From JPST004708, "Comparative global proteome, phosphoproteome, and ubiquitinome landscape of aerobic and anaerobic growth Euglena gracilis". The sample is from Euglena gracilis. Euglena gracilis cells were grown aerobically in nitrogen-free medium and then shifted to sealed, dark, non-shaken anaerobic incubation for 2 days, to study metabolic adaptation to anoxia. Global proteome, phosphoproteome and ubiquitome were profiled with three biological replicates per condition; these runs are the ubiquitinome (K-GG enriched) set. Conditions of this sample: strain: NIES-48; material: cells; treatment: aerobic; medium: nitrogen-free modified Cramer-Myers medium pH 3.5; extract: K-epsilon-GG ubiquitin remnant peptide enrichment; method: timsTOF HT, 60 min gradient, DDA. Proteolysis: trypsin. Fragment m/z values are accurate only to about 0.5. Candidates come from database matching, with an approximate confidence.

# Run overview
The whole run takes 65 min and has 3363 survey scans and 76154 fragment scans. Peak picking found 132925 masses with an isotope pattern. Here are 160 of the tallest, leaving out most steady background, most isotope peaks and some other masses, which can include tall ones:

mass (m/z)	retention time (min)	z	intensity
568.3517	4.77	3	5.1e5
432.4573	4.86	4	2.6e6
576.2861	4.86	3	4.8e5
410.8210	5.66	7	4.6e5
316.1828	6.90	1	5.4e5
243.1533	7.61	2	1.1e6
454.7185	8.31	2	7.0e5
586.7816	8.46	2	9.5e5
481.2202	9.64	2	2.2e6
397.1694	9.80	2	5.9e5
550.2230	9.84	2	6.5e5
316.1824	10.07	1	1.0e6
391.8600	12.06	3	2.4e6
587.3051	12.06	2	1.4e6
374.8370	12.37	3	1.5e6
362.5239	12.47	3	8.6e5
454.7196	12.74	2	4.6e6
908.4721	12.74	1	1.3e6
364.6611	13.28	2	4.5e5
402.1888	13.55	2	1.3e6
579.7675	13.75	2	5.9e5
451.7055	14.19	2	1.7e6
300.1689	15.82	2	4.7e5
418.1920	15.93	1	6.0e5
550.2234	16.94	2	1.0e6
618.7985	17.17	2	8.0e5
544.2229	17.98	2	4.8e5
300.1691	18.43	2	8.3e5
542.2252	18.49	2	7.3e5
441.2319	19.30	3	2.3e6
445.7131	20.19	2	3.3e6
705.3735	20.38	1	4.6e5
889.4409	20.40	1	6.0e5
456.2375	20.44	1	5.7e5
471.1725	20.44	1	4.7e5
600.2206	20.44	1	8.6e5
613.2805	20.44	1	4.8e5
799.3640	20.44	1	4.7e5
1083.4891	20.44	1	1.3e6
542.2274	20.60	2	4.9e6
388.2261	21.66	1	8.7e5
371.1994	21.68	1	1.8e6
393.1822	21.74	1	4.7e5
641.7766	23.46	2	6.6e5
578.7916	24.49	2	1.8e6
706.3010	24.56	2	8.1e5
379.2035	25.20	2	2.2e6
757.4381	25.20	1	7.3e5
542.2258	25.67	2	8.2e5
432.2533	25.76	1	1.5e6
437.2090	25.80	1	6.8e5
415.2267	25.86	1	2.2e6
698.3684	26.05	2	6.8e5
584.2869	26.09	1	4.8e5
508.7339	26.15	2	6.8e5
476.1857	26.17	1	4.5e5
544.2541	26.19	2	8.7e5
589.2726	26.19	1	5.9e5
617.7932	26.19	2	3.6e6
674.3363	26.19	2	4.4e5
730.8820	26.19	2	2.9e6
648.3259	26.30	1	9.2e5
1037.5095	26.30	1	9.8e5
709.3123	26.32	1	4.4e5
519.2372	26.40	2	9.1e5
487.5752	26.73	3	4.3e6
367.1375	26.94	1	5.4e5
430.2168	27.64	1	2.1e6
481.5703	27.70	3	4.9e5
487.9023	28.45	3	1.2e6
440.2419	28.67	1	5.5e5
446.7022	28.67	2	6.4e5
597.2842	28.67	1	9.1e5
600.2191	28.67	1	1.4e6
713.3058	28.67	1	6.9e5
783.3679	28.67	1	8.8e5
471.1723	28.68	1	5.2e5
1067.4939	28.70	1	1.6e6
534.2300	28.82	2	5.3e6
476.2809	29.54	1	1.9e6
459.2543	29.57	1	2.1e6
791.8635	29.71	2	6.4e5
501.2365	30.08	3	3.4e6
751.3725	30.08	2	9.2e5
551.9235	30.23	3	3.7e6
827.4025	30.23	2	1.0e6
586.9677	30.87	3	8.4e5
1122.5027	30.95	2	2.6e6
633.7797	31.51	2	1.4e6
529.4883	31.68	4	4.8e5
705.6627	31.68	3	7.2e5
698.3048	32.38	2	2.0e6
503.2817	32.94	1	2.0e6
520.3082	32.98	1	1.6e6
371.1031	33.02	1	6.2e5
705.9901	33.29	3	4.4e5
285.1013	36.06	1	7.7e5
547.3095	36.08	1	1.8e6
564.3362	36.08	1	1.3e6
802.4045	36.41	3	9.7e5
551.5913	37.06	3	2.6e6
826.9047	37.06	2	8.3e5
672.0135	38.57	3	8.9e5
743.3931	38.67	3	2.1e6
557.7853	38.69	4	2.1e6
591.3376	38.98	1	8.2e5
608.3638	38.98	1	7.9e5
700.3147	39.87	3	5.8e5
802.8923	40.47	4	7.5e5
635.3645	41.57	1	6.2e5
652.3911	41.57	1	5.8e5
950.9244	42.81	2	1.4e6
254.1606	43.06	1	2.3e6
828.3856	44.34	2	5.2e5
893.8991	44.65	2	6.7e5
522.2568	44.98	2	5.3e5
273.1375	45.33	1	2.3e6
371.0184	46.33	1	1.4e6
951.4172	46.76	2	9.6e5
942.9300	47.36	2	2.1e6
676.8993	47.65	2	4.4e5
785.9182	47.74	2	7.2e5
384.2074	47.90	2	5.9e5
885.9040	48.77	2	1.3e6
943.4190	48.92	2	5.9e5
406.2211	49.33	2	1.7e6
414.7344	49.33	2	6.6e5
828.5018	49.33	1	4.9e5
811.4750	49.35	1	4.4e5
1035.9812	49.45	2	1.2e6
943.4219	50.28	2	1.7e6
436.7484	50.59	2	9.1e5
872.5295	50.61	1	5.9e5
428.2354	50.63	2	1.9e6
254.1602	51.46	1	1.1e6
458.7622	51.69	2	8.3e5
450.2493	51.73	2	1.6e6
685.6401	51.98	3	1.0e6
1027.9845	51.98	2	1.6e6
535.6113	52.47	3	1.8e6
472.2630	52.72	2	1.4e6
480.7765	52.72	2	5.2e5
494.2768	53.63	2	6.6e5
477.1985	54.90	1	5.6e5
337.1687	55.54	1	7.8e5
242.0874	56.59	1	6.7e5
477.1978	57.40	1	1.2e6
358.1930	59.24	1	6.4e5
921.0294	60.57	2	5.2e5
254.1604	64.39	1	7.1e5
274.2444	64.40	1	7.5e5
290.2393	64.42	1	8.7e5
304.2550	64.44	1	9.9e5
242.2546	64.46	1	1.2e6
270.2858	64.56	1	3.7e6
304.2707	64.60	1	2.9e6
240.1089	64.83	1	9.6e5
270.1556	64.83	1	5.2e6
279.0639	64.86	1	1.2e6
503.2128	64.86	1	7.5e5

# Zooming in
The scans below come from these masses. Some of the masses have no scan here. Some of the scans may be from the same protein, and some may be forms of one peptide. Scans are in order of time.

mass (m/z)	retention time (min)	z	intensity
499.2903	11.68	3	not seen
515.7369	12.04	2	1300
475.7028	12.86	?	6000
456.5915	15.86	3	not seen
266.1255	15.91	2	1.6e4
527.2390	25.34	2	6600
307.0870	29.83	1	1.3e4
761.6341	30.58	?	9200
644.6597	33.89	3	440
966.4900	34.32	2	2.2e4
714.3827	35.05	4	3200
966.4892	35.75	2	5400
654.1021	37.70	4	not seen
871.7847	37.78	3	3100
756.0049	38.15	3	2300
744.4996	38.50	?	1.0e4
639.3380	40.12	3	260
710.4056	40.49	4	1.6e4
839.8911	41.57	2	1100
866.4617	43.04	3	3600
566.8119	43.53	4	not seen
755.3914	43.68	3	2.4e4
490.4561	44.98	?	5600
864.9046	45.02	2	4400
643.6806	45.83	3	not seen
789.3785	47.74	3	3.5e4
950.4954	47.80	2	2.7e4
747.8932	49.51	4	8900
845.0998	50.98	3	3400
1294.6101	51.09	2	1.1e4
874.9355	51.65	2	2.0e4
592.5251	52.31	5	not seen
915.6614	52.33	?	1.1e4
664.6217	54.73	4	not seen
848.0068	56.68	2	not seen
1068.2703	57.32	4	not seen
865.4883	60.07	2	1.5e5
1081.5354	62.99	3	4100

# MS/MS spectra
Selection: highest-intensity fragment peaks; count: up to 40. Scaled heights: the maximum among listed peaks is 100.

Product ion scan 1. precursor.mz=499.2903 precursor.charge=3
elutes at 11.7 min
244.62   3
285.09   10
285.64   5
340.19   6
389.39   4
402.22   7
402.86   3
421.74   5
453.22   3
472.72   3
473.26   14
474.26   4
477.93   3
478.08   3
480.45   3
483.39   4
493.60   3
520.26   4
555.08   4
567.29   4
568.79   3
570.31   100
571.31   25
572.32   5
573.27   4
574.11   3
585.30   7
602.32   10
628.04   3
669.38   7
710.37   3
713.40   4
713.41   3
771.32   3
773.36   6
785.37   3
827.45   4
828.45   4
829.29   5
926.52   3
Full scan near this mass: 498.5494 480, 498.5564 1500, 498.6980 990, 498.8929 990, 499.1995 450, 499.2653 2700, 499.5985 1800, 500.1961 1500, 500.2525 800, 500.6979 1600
Peak labels: 402.22 is y(3); 473.26 is y(4); 570.31 is y(5); 285.64 is y(5)²⁺; 669.38 is y(6); 585.30 is b(5); 827.45 is b(6); 926.52 is b(7); 285.09 is y(2)-H2O; 340.19 is b(3)-NH3; 567.29 is b(5)-H2O; 474.26 is y(4) isotope; 571.31 is y(5) isotope
Plausible peptides:
1. KEVVEK(+114.04)VPAVQR (0.90)

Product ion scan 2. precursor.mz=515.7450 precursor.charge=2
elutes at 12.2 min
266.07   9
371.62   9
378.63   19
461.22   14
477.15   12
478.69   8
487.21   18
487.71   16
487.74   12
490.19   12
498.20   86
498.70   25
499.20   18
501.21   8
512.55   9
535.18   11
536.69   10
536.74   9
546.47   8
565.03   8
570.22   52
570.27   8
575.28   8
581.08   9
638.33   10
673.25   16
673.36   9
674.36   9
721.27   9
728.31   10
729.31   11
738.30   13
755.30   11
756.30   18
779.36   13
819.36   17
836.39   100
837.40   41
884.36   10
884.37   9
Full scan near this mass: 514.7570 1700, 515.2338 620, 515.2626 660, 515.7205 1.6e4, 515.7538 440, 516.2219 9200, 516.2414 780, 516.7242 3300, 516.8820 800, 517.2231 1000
Peak labels: 461.22 is y(3); 575.28 is y(4); 779.36 is y(6); 836.39 is y(7); 487.21 is y(8)²⁺; 570.22 is b(6); 756.30 is b(7); 884.36 is b(8); 819.36 is y(7)-NH3; 738.30 is b(7)-H2O; 728.31 is a(7); 837.40 is y(7) isotope
Plausible peptides:
1. GHGGFNWQK (0.99)

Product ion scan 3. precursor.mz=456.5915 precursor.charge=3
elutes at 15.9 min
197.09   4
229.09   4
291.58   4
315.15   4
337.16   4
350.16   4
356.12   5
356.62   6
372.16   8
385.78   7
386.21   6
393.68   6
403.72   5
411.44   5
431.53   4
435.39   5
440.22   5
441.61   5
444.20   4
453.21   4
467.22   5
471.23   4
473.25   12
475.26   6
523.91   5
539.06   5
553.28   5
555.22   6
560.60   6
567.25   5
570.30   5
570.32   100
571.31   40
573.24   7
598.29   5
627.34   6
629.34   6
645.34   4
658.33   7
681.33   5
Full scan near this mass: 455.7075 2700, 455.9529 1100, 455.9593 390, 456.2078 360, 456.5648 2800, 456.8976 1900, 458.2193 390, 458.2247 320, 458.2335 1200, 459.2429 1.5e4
Peak labels: 473.25 is y(4); 229.09 is b(2); 570.32 is y(5) or y(9)²⁺
Plausible peptides:
1. EVVEK(+114.04)VPAVQR (0.90)

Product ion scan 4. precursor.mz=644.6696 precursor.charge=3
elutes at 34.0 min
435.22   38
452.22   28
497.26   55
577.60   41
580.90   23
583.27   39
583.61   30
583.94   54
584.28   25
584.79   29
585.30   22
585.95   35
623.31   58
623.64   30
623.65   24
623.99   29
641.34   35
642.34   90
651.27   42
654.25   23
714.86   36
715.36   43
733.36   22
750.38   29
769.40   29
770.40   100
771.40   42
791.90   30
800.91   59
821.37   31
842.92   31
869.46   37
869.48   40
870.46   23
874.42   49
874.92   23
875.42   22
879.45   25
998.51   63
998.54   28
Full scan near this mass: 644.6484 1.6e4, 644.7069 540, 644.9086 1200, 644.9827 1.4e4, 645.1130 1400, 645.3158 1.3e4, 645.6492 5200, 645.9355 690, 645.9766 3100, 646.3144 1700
Peak labels: 642.34 is y(6); 770.40 is y(7); 869.48 is y(8); 998.51 is y(9); 641.34 is y(12)²⁺; 715.36 is y(13)²⁺; 750.38 is y(14)²⁺; 800.91 is y(15)²⁺; 874.42 is y(16)²⁺; 583.61 is y(16)³⁺; 651.27 is b(6); 821.37 is b(8); 771.40 is y(7) isotope; 870.46 is y(8) isotope
Plausible peptides:
1. LAM(+15.99)TAM(+15.99)LGLEVQSHITGK (0.50)
2. LAM(+15.99)TAM(+15.99)LGLEVQSHLTGK (0.50)
Leucine and isoleucine cannot be told apart here.

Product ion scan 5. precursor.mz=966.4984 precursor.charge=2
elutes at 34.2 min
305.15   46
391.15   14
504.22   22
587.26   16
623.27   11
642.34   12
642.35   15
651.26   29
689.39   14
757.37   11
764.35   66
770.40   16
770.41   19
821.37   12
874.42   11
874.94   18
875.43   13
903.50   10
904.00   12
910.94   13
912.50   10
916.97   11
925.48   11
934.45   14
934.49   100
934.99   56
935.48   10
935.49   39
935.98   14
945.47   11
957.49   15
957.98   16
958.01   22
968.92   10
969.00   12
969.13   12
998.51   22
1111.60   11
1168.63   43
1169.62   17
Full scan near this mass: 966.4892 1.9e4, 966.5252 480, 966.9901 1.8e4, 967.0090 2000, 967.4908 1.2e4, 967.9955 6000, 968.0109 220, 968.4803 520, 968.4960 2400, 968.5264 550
Peak labels: 305.15 is y(3); 642.35 is y(6); 770.41 is y(7); 998.51 is y(9); 1111.60 is y(10); 1168.63 is y(11); 874.42 is y(16)²⁺; 504.22 is b(5); 651.26 is b(6); 764.35 is b(7); 821.37 is b(8); 934.49 is b(9); 623.27 is a(6); 957.49 is p-H2O²⁺; 1169.62 is y(11) isotope
Plausible peptides:
1. LAM(+15.99)TAM(+15.99)LGLEVQSHITGK (0.50)
2. LAM(+15.99)TAM(+15.99)LGLEVQSHLTGK (0.50)
Leucine and isoleucine cannot be told apart here.

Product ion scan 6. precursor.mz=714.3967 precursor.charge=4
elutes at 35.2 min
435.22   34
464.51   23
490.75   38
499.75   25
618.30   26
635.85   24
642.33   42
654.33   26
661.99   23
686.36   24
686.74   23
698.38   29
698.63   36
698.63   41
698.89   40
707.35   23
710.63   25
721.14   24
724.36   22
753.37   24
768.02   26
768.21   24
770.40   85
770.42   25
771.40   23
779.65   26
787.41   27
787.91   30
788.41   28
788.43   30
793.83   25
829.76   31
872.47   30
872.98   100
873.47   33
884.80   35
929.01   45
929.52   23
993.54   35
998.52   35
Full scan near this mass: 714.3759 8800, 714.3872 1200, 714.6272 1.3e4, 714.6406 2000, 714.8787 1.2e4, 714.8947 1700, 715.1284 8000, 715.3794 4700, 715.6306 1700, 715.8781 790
Peak labels: 642.33 is y(6); 770.40 is y(7); 435.22 is y(8)²⁺; 998.52 is y(9); 499.75 is y(9)²⁺; 707.35 is y(13)²⁺; 635.85 is b(11)²⁺; 686.36 is b(12)²⁺; 787.91 is b(14)²⁺; 872.98 is b(16)²⁺; 929.01 is b(17)²⁺; 993.54 is b(18)²⁺; 884.80 is b(24)³⁺; 753.37 is y(7)-NH3
Plausible peptides:
1. LKEIKNGRLAM(+15.99)TAMLGLEVQSHITGK (0.45)
2. LKEIKNGRLAM(+15.99)TAMLGLEVQSHLTGK (0.45)
Leucine and isoleucine cannot be told apart here.

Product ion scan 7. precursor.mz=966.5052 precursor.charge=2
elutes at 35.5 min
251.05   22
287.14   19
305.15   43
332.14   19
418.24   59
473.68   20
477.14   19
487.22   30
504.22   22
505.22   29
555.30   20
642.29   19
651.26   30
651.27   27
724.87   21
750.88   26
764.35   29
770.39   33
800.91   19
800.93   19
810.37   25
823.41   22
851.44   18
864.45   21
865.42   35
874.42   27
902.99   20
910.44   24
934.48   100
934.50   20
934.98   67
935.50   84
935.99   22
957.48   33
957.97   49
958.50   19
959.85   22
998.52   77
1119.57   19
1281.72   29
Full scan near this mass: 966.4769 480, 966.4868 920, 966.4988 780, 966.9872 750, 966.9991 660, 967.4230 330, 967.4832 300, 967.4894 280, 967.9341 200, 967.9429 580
Peak labels: 305.15 is y(3); 418.24 is y(4); 555.30 is y(5); 642.29 is y(6); 770.39 is y(7); 998.52 is y(9); 1281.72 is y(12); 750.88 is y(14)²⁺; 800.91 is y(15)²⁺; 874.42 is y(16)²⁺; 910.44 is y(17)²⁺; 332.14 is b(3); 504.22 is b(5); 651.26 is b(6); 764.35 is b(7); 934.48 is b(9); 287.14 is y(3)-H2O; 851.44 is y(8)-H2O; 865.42 is b(16)²⁺ or y(16)-H2O²⁺; 957.48 is p-H2O²⁺
Plausible peptides:
1. LAM(+15.99)TAM(+15.99)LGLEVQSHITGK (0.50)
2. LAM(+15.99)TAM(+15.99)LGLEVQSHLTGK (0.50)
Leucine and isoleucine cannot be told apart here.

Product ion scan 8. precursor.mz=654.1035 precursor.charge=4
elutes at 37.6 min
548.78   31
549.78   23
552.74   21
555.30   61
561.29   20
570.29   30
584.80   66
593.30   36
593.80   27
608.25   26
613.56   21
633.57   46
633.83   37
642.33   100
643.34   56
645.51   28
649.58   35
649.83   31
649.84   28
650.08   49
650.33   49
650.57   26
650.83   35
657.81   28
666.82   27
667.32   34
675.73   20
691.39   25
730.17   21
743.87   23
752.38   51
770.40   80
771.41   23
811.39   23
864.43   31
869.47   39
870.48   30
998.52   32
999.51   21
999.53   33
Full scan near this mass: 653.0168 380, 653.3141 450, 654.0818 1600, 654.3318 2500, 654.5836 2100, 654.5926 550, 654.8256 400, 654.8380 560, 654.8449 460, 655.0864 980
Peak labels: 555.30 is y(5); 642.33 is y(6); 770.40 is y(7); 869.47 is y(8); 998.52 is y(9); 691.39 is y(19)³⁺; 811.39 is b(7); 593.30 is b(11)²⁺; 667.32 is b(12)²⁺; 657.81 is b(12)-H2O²⁺; 752.38 is b(14)²⁺ or y(7)-H2O; 649.58 is p-H2O⁴⁺; 643.34 is y(6) isotope; 771.41 is y(7) isotope; 999.51 is y(9) isotope
Plausible peptides:
1. EIKNGRLAMTAM(+15.99)LGLEVQSHITGK (0.40)
2. EIKNGRLAMTAM(+15.99)LGLEVQSHLTGK (0.40)
3. EIKNGRLAM(+15.99)TAMLGLEVQSHITGK (0.10)

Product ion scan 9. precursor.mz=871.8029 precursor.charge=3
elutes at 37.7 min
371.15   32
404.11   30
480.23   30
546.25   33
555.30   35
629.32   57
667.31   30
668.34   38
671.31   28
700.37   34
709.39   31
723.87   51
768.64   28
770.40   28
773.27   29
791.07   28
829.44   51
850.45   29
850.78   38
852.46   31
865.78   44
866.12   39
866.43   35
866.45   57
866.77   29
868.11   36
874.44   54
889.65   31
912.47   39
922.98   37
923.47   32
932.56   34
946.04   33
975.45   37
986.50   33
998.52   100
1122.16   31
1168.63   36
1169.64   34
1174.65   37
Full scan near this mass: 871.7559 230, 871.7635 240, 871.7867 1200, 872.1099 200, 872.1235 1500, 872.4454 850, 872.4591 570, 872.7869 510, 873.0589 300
Peak labels: 555.30 is y(5); 770.40 is y(7); 998.52 is y(9); 1168.63 is y(11); 866.45 is y(16)²⁺; 1122.16 is y(21)²⁺; 791.07 is y(22)³⁺; 371.15 is b(3); 667.31 is b(12)²⁺; 723.87 is b(13)²⁺; 922.98 is b(17)²⁺; 986.50 is b(18)²⁺; 866.12 is p-H2O³⁺
Plausible peptides:
1. EIKNGRLAMTAM(+15.99)LGLEVQSHITGK (0.30)
2. EIKNGRLAMTAM(+15.99)LGLEVQSHLTGK (0.30)
3. EIKNGRLAM(+15.99)TAMLGLEVQSHITGK (0.25)

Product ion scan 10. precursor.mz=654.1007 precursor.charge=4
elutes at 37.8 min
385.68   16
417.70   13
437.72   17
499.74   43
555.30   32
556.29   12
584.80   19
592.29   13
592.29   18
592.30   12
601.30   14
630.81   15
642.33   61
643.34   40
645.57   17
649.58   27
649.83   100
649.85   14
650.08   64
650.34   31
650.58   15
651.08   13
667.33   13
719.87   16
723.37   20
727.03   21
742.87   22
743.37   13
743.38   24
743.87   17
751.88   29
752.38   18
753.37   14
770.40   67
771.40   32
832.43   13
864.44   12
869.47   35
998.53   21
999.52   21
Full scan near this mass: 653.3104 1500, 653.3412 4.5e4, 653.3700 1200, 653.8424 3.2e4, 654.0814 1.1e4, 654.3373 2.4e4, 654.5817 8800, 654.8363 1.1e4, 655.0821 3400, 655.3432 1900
Peak labels: 555.30 is y(5); 642.33 is y(6); 770.40 is y(7); 385.68 is y(7)²⁺; 869.47 is y(8); 998.53 is y(9); 499.74 is y(9)²⁺; 584.80 is y(11)²⁺; 601.30 is b(11)²⁺; 667.33 is b(12)²⁺; 723.37 is b(13)²⁺; 751.88 is b(14)²⁺; 649.83 is p-H2O⁴⁺; 556.29 is y(5) isotope; 771.40 is y(7) isotope
Plausible peptides:
1. EIKNGRLAM(+15.99)TAMLGLEVQSHITGK (0.45)
2. EIKNGRLAM(+15.99)TAMLGLEVQSHLTGK (0.45)
3. none of these (0.10)
Leucine and isoleucine cannot be told apart here.

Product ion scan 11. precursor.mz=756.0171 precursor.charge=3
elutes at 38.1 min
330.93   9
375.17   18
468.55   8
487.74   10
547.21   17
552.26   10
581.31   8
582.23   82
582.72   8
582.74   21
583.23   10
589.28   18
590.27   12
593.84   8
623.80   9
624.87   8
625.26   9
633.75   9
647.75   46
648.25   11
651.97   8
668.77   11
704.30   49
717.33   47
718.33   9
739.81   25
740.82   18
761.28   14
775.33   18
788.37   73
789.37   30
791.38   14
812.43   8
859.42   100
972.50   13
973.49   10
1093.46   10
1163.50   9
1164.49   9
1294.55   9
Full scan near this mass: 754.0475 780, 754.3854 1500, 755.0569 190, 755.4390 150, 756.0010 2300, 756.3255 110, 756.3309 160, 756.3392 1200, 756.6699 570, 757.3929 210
Peak labels: 375.17 is y(3); 589.28 is y(5); 717.33 is y(6); 788.37 is y(7); 859.42 is y(8); 972.50 is y(9); 552.26 is y(10)²⁺; 623.80 is y(12)²⁺; 761.28 is b(7); 547.21 is b(10)²⁺; 1163.50 is b(11); 582.23 is b(11)²⁺; 1294.55 is b(12); 647.75 is b(12)²⁺; 704.30 is b(13)²⁺; 739.81 is b(14)²⁺; 775.33 is b(15)²⁺; 718.33 is y(6) isotope; 789.37 is y(7) isotope; 973.49 is y(9) isotope
Plausible peptides:
1. ADRDESSPYAAMLAAQDVAER (0.99)

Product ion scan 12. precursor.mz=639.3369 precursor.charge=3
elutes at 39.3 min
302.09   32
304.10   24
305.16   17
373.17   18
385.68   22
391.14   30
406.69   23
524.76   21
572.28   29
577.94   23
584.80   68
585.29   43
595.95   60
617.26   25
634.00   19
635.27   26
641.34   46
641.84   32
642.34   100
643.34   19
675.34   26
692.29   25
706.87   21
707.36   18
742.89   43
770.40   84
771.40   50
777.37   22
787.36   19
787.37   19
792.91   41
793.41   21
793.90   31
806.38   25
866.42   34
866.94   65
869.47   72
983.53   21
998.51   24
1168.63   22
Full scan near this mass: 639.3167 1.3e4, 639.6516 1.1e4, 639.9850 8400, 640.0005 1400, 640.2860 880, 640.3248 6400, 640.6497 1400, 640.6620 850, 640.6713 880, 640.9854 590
Peak labels: 305.16 is y(3); 642.34 is y(6); 770.40 is y(7); 385.68 is y(7)²⁺; 869.47 is y(8); 998.51 is y(9); 1168.63 is y(11); 584.80 is y(11)²⁺; 641.34 is y(12)²⁺; 706.87 is y(13)²⁺; 742.89 is y(14)²⁺; 792.91 is y(15)²⁺; 866.94 is y(16)²⁺; 577.94 is y(16)³⁺; 635.27 is b(6); 524.76 is b(10)²⁺; 806.38 is b(15)²⁺; 617.26 is b(6)-H2O; 787.37 is b(8)-H2O; 304.10 is a(3); 777.37 is a(8); 643.34 is y(6) isotope; 771.40 is y(7) isotope
Plausible peptides:
1. LAM(+15.99)TAMLGLEVQSHITGK (0.50)
2. LAM(+15.99)TAMLGLEVQSHLTGK (0.50)
Leucine and isoleucine cannot be told apart here.

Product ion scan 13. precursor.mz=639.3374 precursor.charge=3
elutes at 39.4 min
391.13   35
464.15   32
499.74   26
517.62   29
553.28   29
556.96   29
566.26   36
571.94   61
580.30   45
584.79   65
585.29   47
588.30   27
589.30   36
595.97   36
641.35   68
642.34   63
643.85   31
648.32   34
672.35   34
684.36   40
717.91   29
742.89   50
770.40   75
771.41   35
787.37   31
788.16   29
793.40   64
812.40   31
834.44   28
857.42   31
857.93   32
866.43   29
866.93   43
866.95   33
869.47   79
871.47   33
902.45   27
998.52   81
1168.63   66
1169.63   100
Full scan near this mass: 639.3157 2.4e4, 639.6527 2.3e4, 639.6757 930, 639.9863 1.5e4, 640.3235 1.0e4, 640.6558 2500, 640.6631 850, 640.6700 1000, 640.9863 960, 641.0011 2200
Peak labels: 642.34 is y(6); 770.40 is y(7); 869.47 is y(8); 998.52 is y(9); 499.74 is y(9)²⁺; 1168.63 is y(11); 584.79 is y(11)²⁺; 641.35 is y(12)²⁺; 742.89 is y(14)²⁺; 793.40 is y(15)²⁺; 866.93 is y(16)²⁺; 902.45 is y(17)²⁺; 787.37 is b(8)-H2O; 672.35 is b(13)-H2O²⁺; 771.41 is y(7) isotope
Plausible peptides:
1. LAM(+15.99)TAMLGLEVQSHITGK (0.45)
2. LAM(+15.99)TAMLGLEVQSHLTGK (0.45)
Leucine and isoleucine cannot be told apart here.

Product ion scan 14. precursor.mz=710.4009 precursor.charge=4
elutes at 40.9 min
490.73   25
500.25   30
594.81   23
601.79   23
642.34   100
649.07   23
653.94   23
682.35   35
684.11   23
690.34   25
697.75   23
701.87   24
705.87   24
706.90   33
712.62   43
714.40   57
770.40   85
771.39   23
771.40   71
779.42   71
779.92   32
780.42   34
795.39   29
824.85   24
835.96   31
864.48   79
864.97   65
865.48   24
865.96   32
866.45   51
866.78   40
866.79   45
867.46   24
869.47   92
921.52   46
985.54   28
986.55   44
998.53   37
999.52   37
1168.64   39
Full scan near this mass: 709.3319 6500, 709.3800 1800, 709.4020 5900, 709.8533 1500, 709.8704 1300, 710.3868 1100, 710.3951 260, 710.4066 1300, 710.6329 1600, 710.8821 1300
Peak labels: 642.34 is y(6); 770.40 is y(7); 869.47 is y(8); 998.53 is y(9); 1168.64 is y(11); 706.90 is y(13)²⁺; 866.79 is y(24)³⁺; 714.40 is b(13)²⁺; 779.42 is b(14)²⁺; 835.96 is b(15)²⁺; 864.48 is b(16)²⁺; 985.54 is b(18)²⁺; 690.34 is b(19)³⁺; 921.52 is b(17)²⁺ or b(8)-H2O; 771.39 is y(7) isotope
Plausible peptides:
1. LKEIKNGRLAMTAMLGLEVQSHITGK (0.45)
2. LKEIKNGRLAMTAMLGLEVQSHLTGK (0.45)
Leucine and isoleucine cannot be told apart here.

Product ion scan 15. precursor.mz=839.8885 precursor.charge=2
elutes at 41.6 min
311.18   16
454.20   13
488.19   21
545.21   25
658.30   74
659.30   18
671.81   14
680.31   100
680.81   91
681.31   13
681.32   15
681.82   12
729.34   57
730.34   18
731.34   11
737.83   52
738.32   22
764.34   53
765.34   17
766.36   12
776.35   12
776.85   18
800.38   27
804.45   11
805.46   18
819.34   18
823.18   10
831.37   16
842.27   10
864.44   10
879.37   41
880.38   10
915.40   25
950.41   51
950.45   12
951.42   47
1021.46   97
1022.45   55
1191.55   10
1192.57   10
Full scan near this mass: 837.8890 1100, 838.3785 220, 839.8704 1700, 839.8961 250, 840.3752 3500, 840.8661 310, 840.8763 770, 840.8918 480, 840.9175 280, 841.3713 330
Peak labels: 764.34 is y(6); 879.37 is y(7); 950.41 is y(8); 1021.46 is y(9); 1191.55 is y(11); 680.31 is y(13)²⁺; 737.83 is y(14)²⁺; 488.19 is b(5); 545.21 is b(6); 658.30 is b(7); 729.34 is b(8); 800.38 is b(9); 915.40 is b(10); 659.30 is b(7) isotope; 730.34 is b(8) isotope; 765.34 is y(6) isotope; 880.38 is y(7) isotope; 1022.45 is y(9) isotope
Plausible peptides:
1. GFDPAGLAADPDTFER (0.99)

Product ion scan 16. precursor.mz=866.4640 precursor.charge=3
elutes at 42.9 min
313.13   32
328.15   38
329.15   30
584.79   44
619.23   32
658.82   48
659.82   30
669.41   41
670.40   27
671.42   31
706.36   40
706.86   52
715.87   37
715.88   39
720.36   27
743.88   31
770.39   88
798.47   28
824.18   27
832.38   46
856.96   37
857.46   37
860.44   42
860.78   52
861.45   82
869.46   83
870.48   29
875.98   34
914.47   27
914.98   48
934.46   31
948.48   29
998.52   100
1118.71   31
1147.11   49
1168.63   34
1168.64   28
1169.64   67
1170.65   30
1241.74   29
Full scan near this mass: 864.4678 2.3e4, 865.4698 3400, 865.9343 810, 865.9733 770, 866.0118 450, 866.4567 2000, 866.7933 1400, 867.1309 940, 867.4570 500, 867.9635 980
Peak labels: 770.39 is y(7); 869.46 is y(8); 998.52 is y(9); 1168.63 is y(11); 706.86 is y(13)²⁺; 658.82 is b(12)²⁺; 715.88 is b(13)²⁺; 743.88 is b(14)²⁺; 914.98 is b(17)²⁺; 1147.11 is b(21)²⁺; 860.78 is p-H2O³⁺; 870.48 is y(8) isotope
Plausible peptides:
1. EIKNGRLAMTAMLGLEVQSHITGK (0.45)
2. EIKNGRLAMTAMLGLEVQSHLTGK (0.45)
Leucine and isoleucine cannot be told apart here.

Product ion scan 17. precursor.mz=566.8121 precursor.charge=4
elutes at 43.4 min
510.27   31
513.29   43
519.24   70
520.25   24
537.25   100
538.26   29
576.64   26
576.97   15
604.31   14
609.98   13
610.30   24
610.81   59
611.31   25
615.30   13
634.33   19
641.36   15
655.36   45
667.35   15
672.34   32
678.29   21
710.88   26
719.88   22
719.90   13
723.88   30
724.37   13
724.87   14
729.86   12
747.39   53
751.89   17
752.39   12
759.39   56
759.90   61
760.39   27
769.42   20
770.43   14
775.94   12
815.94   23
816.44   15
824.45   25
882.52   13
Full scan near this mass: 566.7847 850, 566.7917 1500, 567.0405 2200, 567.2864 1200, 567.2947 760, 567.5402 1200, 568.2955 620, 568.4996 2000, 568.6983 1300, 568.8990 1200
Peak labels: 513.29 is y(4); 641.36 is y(5); 769.42 is y(6); 882.52 is y(7); 510.27 is y(8)²⁺; 610.81 is y(10)²⁺; 667.35 is y(11)²⁺; 723.88 is y(12)²⁺; 759.90 is y(13)²⁺; 815.94 is y(14)²⁺; 537.25 is b(6); 634.33 is b(7); 747.39 is b(8); 752.39 is y(6)-NH3; 519.24 is b(6)-H2O; 520.25 is b(6)-H2O isotope; 538.26 is b(6) isotope
Plausible peptides:
1. HVVGGSPLANLAEHLQQPLQR (0.99)

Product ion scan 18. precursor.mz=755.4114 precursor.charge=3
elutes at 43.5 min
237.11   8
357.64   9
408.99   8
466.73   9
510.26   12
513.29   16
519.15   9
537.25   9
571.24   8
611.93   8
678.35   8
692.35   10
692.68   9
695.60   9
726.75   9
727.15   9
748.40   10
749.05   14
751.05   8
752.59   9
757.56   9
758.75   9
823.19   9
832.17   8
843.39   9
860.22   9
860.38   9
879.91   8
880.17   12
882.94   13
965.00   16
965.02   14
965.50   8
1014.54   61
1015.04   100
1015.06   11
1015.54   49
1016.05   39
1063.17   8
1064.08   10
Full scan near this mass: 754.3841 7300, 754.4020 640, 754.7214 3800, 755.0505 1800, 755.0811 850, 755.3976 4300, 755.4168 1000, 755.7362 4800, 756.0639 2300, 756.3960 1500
Same neutral mass as scan 17, in a different charge state and at about the same time. Recurring here: scan 17's b(6), y(4) and y(8)²⁺.
Peak labels: 513.29 is y(4); 510.26 is y(8)²⁺; 965.00 is y(18)²⁺; 1015.04 is y(19)²⁺; 1064.08 is y(20)²⁺; 237.11 is b(2); 537.25 is b(6); 466.73 is b(10)²⁺; 692.35 is b(14)²⁺; 748.40 is b(15)²⁺
Plausible peptides:
1. HVVGGSPLANLAEHLQQPLQR (0.90)

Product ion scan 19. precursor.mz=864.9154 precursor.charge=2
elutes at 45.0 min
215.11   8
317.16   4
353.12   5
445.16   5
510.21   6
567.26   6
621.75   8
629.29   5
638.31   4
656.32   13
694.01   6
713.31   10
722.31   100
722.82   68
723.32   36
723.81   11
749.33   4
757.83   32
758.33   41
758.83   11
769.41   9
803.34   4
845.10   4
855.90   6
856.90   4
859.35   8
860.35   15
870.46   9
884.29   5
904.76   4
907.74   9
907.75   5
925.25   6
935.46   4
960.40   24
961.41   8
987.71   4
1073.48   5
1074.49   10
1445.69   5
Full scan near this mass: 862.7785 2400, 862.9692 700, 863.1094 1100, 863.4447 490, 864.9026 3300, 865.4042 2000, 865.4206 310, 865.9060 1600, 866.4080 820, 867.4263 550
Peak labels: 510.21 is y(4); 859.35 is y(7); 960.40 is y(8); 1073.48 is y(9); 722.31 is y(12)²⁺; 758.33 is y(13)²⁺; 215.11 is b(2); 656.32 is b(6); 769.41 is b(7); 870.46 is b(8); 713.31 is y(12)-H2O²⁺; 638.31 is b(6)-H2O; 855.90 is p-H2O²⁺; 961.41 is y(8) isotope
Plausible peptides:
1. TLAPSWLTGEYYGDR (0.90)

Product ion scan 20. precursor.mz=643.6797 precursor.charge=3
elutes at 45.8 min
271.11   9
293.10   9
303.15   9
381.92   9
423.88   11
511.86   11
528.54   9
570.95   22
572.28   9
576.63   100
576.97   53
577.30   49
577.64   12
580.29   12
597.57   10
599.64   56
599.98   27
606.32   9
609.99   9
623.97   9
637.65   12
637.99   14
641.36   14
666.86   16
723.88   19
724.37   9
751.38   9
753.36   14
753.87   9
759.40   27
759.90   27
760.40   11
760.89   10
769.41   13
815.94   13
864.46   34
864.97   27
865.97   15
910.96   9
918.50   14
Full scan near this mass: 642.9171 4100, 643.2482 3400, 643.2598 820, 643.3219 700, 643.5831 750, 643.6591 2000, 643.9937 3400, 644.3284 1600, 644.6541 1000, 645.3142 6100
Relative to scan 17, the neutral mass is about 335.20 Da lighter. The peaks in common include that scan's y(5), y(6), y(11)²⁺, y(12)²⁺, y(13)²⁺ and y(14)²⁺.
Peak labels: 303.15 is y(2); 641.36 is y(5); 769.41 is y(6); 666.86 is y(11)²⁺; 723.88 is y(12)²⁺; 759.40 is y(13)²⁺; 815.94 is y(14)²⁺; 864.97 is y(15)²⁺; 576.63 is y(15)³⁺; 580.29 is b(7)-NH3; 637.99 is p-H2O³⁺
Plausible peptides:
1. GGSPLANLAEHLQQPLQR (0.99)

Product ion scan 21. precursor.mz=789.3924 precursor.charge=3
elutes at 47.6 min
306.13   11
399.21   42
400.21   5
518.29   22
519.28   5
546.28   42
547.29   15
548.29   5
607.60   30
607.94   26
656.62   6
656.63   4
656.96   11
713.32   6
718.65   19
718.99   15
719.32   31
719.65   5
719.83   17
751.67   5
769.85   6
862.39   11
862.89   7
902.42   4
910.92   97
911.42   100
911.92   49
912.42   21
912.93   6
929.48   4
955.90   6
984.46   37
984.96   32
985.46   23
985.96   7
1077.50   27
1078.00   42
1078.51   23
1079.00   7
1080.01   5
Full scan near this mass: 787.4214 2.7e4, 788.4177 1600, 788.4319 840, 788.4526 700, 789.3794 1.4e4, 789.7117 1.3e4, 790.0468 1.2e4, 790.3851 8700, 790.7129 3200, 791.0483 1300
Peak labels: 719.32 is y(13)²⁺; 769.85 is y(14)²⁺; 862.39 is y(16)²⁺; 910.92 is y(17)²⁺; 607.60 is y(17)³⁺; 984.46 is y(18)²⁺; 656.96 is y(18)³⁺; 1078.00 is y(19)²⁺; 399.21 is b(3); 546.28 is b(4); 929.48 is b(8); 518.29 is a(4); 400.21 is b(3) isotope; 547.29 is b(4) isotope
Plausible peptides:
1. LVWFPNATPPDHLTGEFPGDR (0.90)

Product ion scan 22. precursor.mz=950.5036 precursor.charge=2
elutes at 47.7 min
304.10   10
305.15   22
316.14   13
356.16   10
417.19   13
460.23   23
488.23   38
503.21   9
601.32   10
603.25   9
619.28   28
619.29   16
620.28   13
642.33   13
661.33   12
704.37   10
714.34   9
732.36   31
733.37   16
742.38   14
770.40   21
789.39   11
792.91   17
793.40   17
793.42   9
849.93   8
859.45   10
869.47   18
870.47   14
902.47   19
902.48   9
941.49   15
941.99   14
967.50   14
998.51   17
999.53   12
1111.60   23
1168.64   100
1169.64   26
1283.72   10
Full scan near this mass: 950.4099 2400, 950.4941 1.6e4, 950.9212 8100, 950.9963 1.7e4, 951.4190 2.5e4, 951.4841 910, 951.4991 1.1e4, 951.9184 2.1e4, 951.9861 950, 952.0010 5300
Peak labels: 305.15 is y(3); 642.33 is y(6); 770.40 is y(7); 869.47 is y(8); 998.51 is y(9); 1111.60 is y(10); 1168.64 is y(11); 792.91 is y(15)²⁺; 316.14 is b(3); 417.19 is b(4); 488.23 is b(5); 619.28 is b(6); 732.36 is b(7); 789.39 is b(8); 902.47 is b(9); 601.32 is b(6)-H2O; 714.34 is b(7)-H2O; 460.23 is a(5); 704.37 is a(7); 941.49 is p-H2O²⁺; 733.37 is b(7) isotope; 999.53 is y(9) isotope; 1169.64 is y(11) isotope
Plausible peptides:
1. LAMTAMLGLEVQSHITGK (0.50)
2. LAMTAMLGLEVQSHLTGK (0.50)
Leucine and isoleucine cannot be told apart here.

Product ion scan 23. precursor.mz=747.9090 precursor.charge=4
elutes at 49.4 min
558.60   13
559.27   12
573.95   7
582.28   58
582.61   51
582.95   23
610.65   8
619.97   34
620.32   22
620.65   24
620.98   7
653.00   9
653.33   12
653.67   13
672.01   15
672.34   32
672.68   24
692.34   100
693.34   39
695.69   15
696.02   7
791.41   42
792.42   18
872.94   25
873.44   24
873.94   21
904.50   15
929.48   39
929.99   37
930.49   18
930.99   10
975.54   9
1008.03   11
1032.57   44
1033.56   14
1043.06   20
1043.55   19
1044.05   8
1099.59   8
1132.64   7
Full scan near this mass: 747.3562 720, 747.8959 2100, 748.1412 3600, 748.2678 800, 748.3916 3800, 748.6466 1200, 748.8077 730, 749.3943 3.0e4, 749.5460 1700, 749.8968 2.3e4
Peak labels: 692.34 is y(6); 791.41 is y(7); 904.50 is y(8); 975.54 is y(9); 1032.57 is y(10); 872.94 is b(15)²⁺; 582.28 is b(15)³⁺; 929.99 is b(16)²⁺; 619.97 is b(16)³⁺; 653.33 is b(17)³⁺; 1008.03 is b(18)²⁺; 1043.06 is b(19)²⁺; 696.02 is b(19)³⁺; 1099.59 is b(20)²⁺; 672.34 is b(18)³⁺ or b(11)²⁺; 693.34 is y(6) isotope; 792.42 is y(7) isotope; 1033.56 is y(10) isotope
Plausible peptides:
1. M(+15.99)RIAEVYHGRLAM(+15.99)LAIVGALVPDYLGK (0.90)

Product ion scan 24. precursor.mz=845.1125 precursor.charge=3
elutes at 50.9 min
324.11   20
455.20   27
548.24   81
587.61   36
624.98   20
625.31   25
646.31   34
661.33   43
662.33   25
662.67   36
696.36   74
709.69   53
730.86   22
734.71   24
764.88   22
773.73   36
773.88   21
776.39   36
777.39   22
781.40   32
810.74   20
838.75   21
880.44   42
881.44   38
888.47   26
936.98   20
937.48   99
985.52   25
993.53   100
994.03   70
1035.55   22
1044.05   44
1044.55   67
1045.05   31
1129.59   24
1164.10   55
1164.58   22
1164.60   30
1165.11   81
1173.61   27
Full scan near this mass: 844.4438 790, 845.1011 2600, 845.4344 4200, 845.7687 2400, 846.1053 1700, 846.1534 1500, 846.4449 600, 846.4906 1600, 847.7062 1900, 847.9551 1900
Peak labels: 548.24 is y(7); 661.33 is y(8); 888.47 is y(10); 646.31 is b(12)²⁺; 730.86 is b(14)²⁺; 773.73 is b(15)²⁺; 880.44 is b(17)²⁺; 937.48 is b(18)²⁺; 993.53 is b(19)²⁺; 1044.55 is b(20)²⁺; 1129.59 is b(23)²⁺; 764.88 is b(15)-H2O²⁺; 1035.55 is b(20)-NH3²⁺ or b(20)-H2O²⁺; 1164.58 is b(24)-NH3²⁺ or b(24)-H2O²⁺
Plausible peptides:
1. SPLVNLSEHLSNPASVNILTGGGSVA (0.90)

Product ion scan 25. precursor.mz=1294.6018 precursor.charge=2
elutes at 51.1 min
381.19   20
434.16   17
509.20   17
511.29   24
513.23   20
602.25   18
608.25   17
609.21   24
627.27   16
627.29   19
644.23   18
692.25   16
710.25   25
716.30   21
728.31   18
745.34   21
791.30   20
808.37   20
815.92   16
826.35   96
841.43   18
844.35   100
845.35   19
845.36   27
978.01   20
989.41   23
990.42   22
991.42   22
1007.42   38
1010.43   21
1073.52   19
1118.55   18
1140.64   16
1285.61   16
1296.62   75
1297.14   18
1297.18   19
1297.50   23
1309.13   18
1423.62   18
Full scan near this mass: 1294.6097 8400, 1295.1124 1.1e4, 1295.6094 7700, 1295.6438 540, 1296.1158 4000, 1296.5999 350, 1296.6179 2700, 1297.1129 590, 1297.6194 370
Peak labels: 627.29 is y(5); 728.31 is y(6); 841.43 is y(7); 791.30 is y(14)²⁺; 644.23 is b(6); 745.34 is b(7); 844.35 is b(8); 1007.42 is b(9); 1423.62 is b(13); 509.20 is y(4)-NH3; 609.21 is y(5)-H2O; 710.25 is y(6)-H2O; 826.35 is b(8)-H2O; 989.41 is b(9)-H2O; 1285.61 is p-H2O²⁺; 845.35 is b(8) isotope
Plausible peptides:
1. ENSDPTTVYPGFDPLNLTTDYTK (0.90)

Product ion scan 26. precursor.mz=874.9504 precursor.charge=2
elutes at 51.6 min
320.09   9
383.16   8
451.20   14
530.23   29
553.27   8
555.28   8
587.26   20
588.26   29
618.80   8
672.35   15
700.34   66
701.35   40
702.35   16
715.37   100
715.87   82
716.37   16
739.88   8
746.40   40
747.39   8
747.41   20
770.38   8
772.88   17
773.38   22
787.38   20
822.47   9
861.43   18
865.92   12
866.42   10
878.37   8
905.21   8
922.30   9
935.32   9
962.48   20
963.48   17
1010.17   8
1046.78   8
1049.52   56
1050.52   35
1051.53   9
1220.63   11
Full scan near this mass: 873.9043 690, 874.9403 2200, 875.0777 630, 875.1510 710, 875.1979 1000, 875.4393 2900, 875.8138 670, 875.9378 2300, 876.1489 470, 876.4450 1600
Peak labels: 451.20 is y(3); 746.40 is y(6); 861.43 is y(7); 962.48 is y(8); 1049.52 is y(9); 715.37 is y(13)²⁺; 773.38 is y(14)²⁺; 320.09 is b(3); 530.23 is b(5); 587.26 is b(6); 700.34 is b(7); 787.38 is b(8); 672.35 is a(7); 865.92 is p-H2O²⁺; 701.35 is b(7) isotope; 747.39 is y(6) isotope; 1050.52 is y(9) isotope
Plausible peptides:
1. GFDPLGLSTDPVVFER (0.99)

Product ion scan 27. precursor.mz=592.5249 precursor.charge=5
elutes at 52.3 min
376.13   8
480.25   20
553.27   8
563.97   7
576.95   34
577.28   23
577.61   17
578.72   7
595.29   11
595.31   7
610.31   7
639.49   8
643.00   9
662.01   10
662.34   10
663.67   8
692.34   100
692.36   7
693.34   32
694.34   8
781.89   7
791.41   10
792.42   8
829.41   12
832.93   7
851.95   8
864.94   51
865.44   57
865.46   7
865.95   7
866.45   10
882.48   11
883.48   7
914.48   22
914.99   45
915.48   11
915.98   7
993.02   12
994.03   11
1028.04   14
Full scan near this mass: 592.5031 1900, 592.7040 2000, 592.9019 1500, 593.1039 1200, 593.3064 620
Peak labels: 480.25 is y(4); 595.29 is y(5); 692.34 is y(6); 791.41 is y(7); 829.41 is b(14)²⁺; 865.44 is b(15)²⁺; 576.95 is b(15)³⁺; 914.99 is b(16)²⁺; 993.02 is b(18)²⁺; 662.34 is b(18)³⁺; 1028.04 is b(19)²⁺
Plausible peptides:
1. MRIAEVYHGRLAM(+15.99)LAVVGALVPDYLGK (0.50)
2. M(+15.99)RIAEVYHGRLAMLAVVGALVPDYLGK (0.35)
The doubt is over which residue is modified.

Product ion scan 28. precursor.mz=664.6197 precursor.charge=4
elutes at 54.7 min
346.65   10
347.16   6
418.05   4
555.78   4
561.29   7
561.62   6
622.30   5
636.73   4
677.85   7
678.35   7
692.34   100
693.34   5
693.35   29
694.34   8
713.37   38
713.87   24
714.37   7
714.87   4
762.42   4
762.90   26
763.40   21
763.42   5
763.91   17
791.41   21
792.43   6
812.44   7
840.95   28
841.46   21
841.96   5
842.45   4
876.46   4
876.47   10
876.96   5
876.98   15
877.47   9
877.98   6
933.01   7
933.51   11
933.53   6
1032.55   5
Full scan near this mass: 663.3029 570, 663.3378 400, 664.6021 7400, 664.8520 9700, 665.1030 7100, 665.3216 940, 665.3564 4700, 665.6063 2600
Peak labels: 692.34 is y(6); 346.65 is y(6)²⁺; 791.41 is y(7); 1032.55 is y(10); 555.78 is b(10)²⁺; 677.85 is b(12)²⁺; 713.87 is b(13)²⁺; 762.90 is b(14)²⁺; 840.95 is b(16)²⁺; 876.98 is b(17)²⁺; 933.51 is b(18)²⁺; 693.34 is y(6) isotope; 792.43 is y(7) isotope
Plausible peptides:
1. IAEVYHGRLAMLAVVGALVPDYLGK (0.90)

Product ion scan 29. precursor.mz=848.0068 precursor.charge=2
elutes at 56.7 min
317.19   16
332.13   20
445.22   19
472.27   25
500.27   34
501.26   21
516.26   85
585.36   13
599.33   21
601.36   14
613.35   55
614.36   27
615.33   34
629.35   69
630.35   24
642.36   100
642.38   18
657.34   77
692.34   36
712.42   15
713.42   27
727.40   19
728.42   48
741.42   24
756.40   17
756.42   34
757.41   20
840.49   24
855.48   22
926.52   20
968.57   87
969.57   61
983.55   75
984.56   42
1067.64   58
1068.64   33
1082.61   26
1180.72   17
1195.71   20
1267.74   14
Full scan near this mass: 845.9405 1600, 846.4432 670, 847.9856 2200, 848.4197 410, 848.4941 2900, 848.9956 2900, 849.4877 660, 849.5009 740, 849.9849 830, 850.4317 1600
Peak labels: 332.13 is y(3); 445.22 is y(4); 657.34 is y(6); 756.42 is y(7); 855.48 is y(8); 926.52 is y(9); 983.55 is y(10); 1082.61 is y(11); 1195.71 is y(12); 500.27 is b(5); 613.35 is b(6); 712.42 is b(7); 840.49 is b(9); 472.27 is a(5); 585.36 is a(6); 741.42 is a(8); 614.36 is b(6) isotope; 757.41 is y(7) isotope; 984.56 is y(10) isotope
Plausible peptides:
1. LAMLAIVGAVVPDIQGK (0.90)

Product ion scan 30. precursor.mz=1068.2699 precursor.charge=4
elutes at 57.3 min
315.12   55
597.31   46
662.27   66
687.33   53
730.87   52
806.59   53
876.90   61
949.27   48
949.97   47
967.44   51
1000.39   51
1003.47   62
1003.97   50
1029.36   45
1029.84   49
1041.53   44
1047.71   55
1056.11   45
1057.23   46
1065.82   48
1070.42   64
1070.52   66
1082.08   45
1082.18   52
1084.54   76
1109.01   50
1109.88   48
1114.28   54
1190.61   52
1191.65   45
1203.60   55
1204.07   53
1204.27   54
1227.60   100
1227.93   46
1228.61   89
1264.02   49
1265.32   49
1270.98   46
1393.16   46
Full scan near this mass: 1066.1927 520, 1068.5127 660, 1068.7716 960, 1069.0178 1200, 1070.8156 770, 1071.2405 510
Peak labels: 1204.27 is y(21)²⁺; 1084.54 is y(29)³⁺; 1227.60 is y(34)³⁺; 315.12 is b(3); 662.27 is b(6); 1041.53 is b(20)²⁺
Plausible peptides:
1. GAWFEAGDSVDGLKLGFIAM(+15.99)AIAAPTEYWRGHGGFNWQK (0.90)

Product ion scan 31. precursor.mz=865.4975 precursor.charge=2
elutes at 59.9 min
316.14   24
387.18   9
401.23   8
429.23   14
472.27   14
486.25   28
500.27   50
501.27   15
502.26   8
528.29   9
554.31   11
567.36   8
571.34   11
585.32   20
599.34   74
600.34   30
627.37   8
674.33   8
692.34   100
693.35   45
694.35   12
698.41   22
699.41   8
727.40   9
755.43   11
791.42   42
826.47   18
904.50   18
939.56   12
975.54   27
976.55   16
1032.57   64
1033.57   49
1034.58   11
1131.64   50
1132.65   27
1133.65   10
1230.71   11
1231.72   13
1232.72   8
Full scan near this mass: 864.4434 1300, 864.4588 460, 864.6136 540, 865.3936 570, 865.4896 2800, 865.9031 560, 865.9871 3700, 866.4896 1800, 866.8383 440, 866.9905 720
Compared with scan 28, this peptide measures about 925.47 Da lighter. Shared peaks include scan 28's y(6), y(7) and y(10).
Peak labels: 692.34 is y(6); 791.42 is y(7); 904.50 is y(8); 975.54 is y(9); 1032.57 is y(10); 1131.64 is y(11); 1230.71 is y(12); 316.14 is b(3); 429.23 is b(4); 500.27 is b(5); 599.34 is b(6); 698.41 is b(7); 755.43 is b(8); 826.47 is b(9); 939.56 is b(10); 674.33 is y(6)-H2O; 401.23 is a(4); 472.27 is a(5); 571.34 is a(6); 727.40 is a(8); 501.27 is b(5) isotope; 600.34 is b(6) isotope; 693.35 is y(6) isotope; 699.41 is b(7) isotope; 976.55 is y(9) isotope; 1033.57 is y(10) isotope; 1132.65 is y(11) isotope
Plausible peptides:
1. LAMLAVVGALVPDYLGK (0.99)

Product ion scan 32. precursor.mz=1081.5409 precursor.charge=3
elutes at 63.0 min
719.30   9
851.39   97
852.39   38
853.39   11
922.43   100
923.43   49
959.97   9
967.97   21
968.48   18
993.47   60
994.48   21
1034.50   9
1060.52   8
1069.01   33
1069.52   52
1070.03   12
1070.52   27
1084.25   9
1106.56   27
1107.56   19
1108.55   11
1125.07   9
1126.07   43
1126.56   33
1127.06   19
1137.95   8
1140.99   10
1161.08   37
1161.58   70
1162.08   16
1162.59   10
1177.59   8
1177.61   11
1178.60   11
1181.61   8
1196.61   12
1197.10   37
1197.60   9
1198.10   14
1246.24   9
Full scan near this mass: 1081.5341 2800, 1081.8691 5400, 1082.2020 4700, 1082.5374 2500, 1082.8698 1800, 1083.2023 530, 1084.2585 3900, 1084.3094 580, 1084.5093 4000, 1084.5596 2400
Peak labels: 851.39 is y(6); 922.43 is y(7); 993.47 is y(8); 1106.56 is y(9); 1177.61 is y(10); 719.30 is b(7); 967.97 is b(19)²⁺; 1069.52 is b(21)²⁺; 1126.07 is b(22)²⁺; 1161.08 is b(23)²⁺; 1197.10 is b(24)²⁺; 852.39 is y(6) isotope; 923.43 is y(7) isotope; 994.48 is y(8) isotope; 1107.56 is y(9) isotope
Plausible peptides:
1. GAWFEAGDSVDGLKLGFIAMAIAAPTEYWR (0.90)

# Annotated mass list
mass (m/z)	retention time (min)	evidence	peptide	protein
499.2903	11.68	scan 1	KEVVEK(+114.04)VPAVQR	40S small subunit ribosomal protein uS11 (A0A7L5NT04)
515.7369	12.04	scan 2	GHGGFNWQK	a variant or close relative of Chloroplast light-harvesting complex I protein Lhca1 (A4QPI5)
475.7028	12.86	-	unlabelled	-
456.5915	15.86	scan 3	EVVEK(+114.04)VPAVQR	40S small subunit ribosomal protein uS11 (A0A7L5NT04)
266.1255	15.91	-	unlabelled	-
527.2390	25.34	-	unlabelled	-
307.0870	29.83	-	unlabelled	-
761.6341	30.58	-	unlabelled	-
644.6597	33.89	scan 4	LAM(+15.99)TAM(+15.99)LGLEVQSHITGK (I or L uncertain)	Chloroplast light-harvesting complex I protein Lhca1 (A4QPI5)
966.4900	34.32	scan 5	LAM(+15.99)TAM(+15.99)LGLEVQSHITGK (I or L uncertain)	Chloroplast light-harvesting complex I protein Lhca1 (A4QPI5)
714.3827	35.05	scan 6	LKEIKNGRLAM(+15.99)TAMLGLEVQSHITGK (I or L uncertain)	Chloroplast light-harvesting complex I protein Lhca1 (A4QPI5)
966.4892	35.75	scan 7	LAM(+15.99)TAM(+15.99)LGLEVQSHITGK (I or L uncertain)	Chloroplast light-harvesting complex I protein Lhca1 (A4QPI5)
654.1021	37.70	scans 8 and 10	EIKNGRLAM(+15.99)TAMLGLEVQSHITGK (I or L uncertain)	Chloroplast light-harvesting complex I protein Lhca1 (A4QPI5)
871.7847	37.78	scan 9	EIKNGRLAMTAM(+15.99)LGLEVQSHITGK (site uncertain)	Chloroplast light-harvesting complex I protein Lhca1 (A4QPI5)
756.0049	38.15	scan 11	ADRDESSPYAAMLAAQDVAER	40S small subunit ribosomal protein uS11 (A0A7L5NT04)
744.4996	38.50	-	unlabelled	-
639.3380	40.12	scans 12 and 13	LAM(+15.99)TAMLGLEVQSHITGK (I or L uncertain)	Chloroplast light-harvesting complex I protein Lhca1 (A4QPI5)
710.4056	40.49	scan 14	LKEIKNGRLAMTAMLGLEVQSHITGK (I or L uncertain)	Chloroplast light-harvesting complex I protein Lhca1 (A4QPI5)
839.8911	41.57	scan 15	GFDPAGLAADPDTFER	Chloroplast light-harvesting complex I protein Lhca1 (A4QPI5)
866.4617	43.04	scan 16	EIKNGRLAMTAMLGLEVQSHITGK (I or L uncertain)	Chloroplast light-harvesting complex I protein Lhca1 (A4QPI5)
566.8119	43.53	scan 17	HVVGGSPLANLAEHLQQPLQR	a variant or close relative of Chloroplast light-harvesting complex I protein Lhca1 (A4QPI5)
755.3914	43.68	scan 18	HVVGGSPLANLAEHLQQPLQR	a variant or close relative of Chloroplast light-harvesting complex I protein Lhca1 (A4QPI5)
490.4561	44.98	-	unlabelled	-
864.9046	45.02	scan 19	TLAPSWLTGEYYGDR	Chloroplast light-harvesting complex I protein Lhca1 (A4QPI5)
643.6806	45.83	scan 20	GGSPLANLAEHLQQPLQR	a variant or close relative of Chloroplast light-harvesting complex I protein Lhca1 (A4QPI5)
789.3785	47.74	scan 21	LVWFPNATPPDHLTGEFPGDR	Chloroplast light-harvesting complex I protein Lhca1 (A4QPI5)
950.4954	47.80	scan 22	LAMTAMLGLEVQSHITGK (I or L uncertain)	Chloroplast light-harvesting complex I protein Lhca1 (A4QPI5)
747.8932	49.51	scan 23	M(+15.99)RIAEVYHGRLAM(+15.99)LAIVGALVPDYLGK	Chloroplast light-harvesting complex I protein Lhca1 (A4QPI5)
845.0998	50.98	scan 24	SPLVNLSEHLSNPASVNILTGGGSVA	Chloroplast light-harvesting complex I protein Lhca1 (A4QPI5)
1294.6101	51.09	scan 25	ENSDPTTVYPGFDPLNLTTDYTK	a variant or close relative of Chloroplast light-harvesting complex I protein Lhca1 (A4QPI5)
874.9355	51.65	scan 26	GFDPLGLSTDPVVFER	a variant or close relative of Chloroplast light-harvesting complex I protein Lhca1 (A4QPI5)
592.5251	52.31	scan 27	MRIAEVYHGRLAM(+15.99)LAVVGALVPDYLGK (site uncertain)	a variant or close relative of Chloroplast light-harvesting complex I protein Lhca1 (A4QPI5)
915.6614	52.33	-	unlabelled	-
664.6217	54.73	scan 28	IAEVYHGRLAMLAVVGALVPDYLGK	a variant or close relative of Chloroplast light-harvesting complex I protein Lhca1 (A4QPI5)
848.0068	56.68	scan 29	LAMLAIVGAVVPDIQGK	a variant or close relative of Chloroplast light-harvesting complex I protein Lhca1 (A4QPI5)
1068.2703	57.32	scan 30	GAWFEAGDSVDGLKLGFIAM(+15.99)AIAAPTEYWRGHGGFNWQK	a variant or close relative of Chloroplast light-harvesting complex I protein Lhca1 (A4QPI5)
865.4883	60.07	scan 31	LAMLAVVGALVPDYLGK	a variant or close relative of Chloroplast light-harvesting complex I protein Lhca1 (A4QPI5)
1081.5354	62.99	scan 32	GAWFEAGDSVDGLKLGFIAMAIAAPTEYWR	a variant or close relative of Chloroplast light-harvesting complex I protein Lhca1 (A4QPI5)

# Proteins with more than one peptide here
- Scans 1, 3 and 11: 3 peptides of 40S small subunit ribosomal protein uS11 (A0A7L5NT04, Euglena gracilis). These scans cover residues 6-17 and 65-85 of its 152 residues.
- Scans 2, 4, 5, 6, 7, 8, 9, 10, 12, 13, 14, 15, 16, 17, 18, 19, 20, 21, 22, 23, 24, 25, 26, 27, 28, 29, 30, 31 and 32: 19 peptides of Chloroplast light-harvesting complex I protein Lhca1 (A4QPI5, Euglena gracilis) or of its close relatives.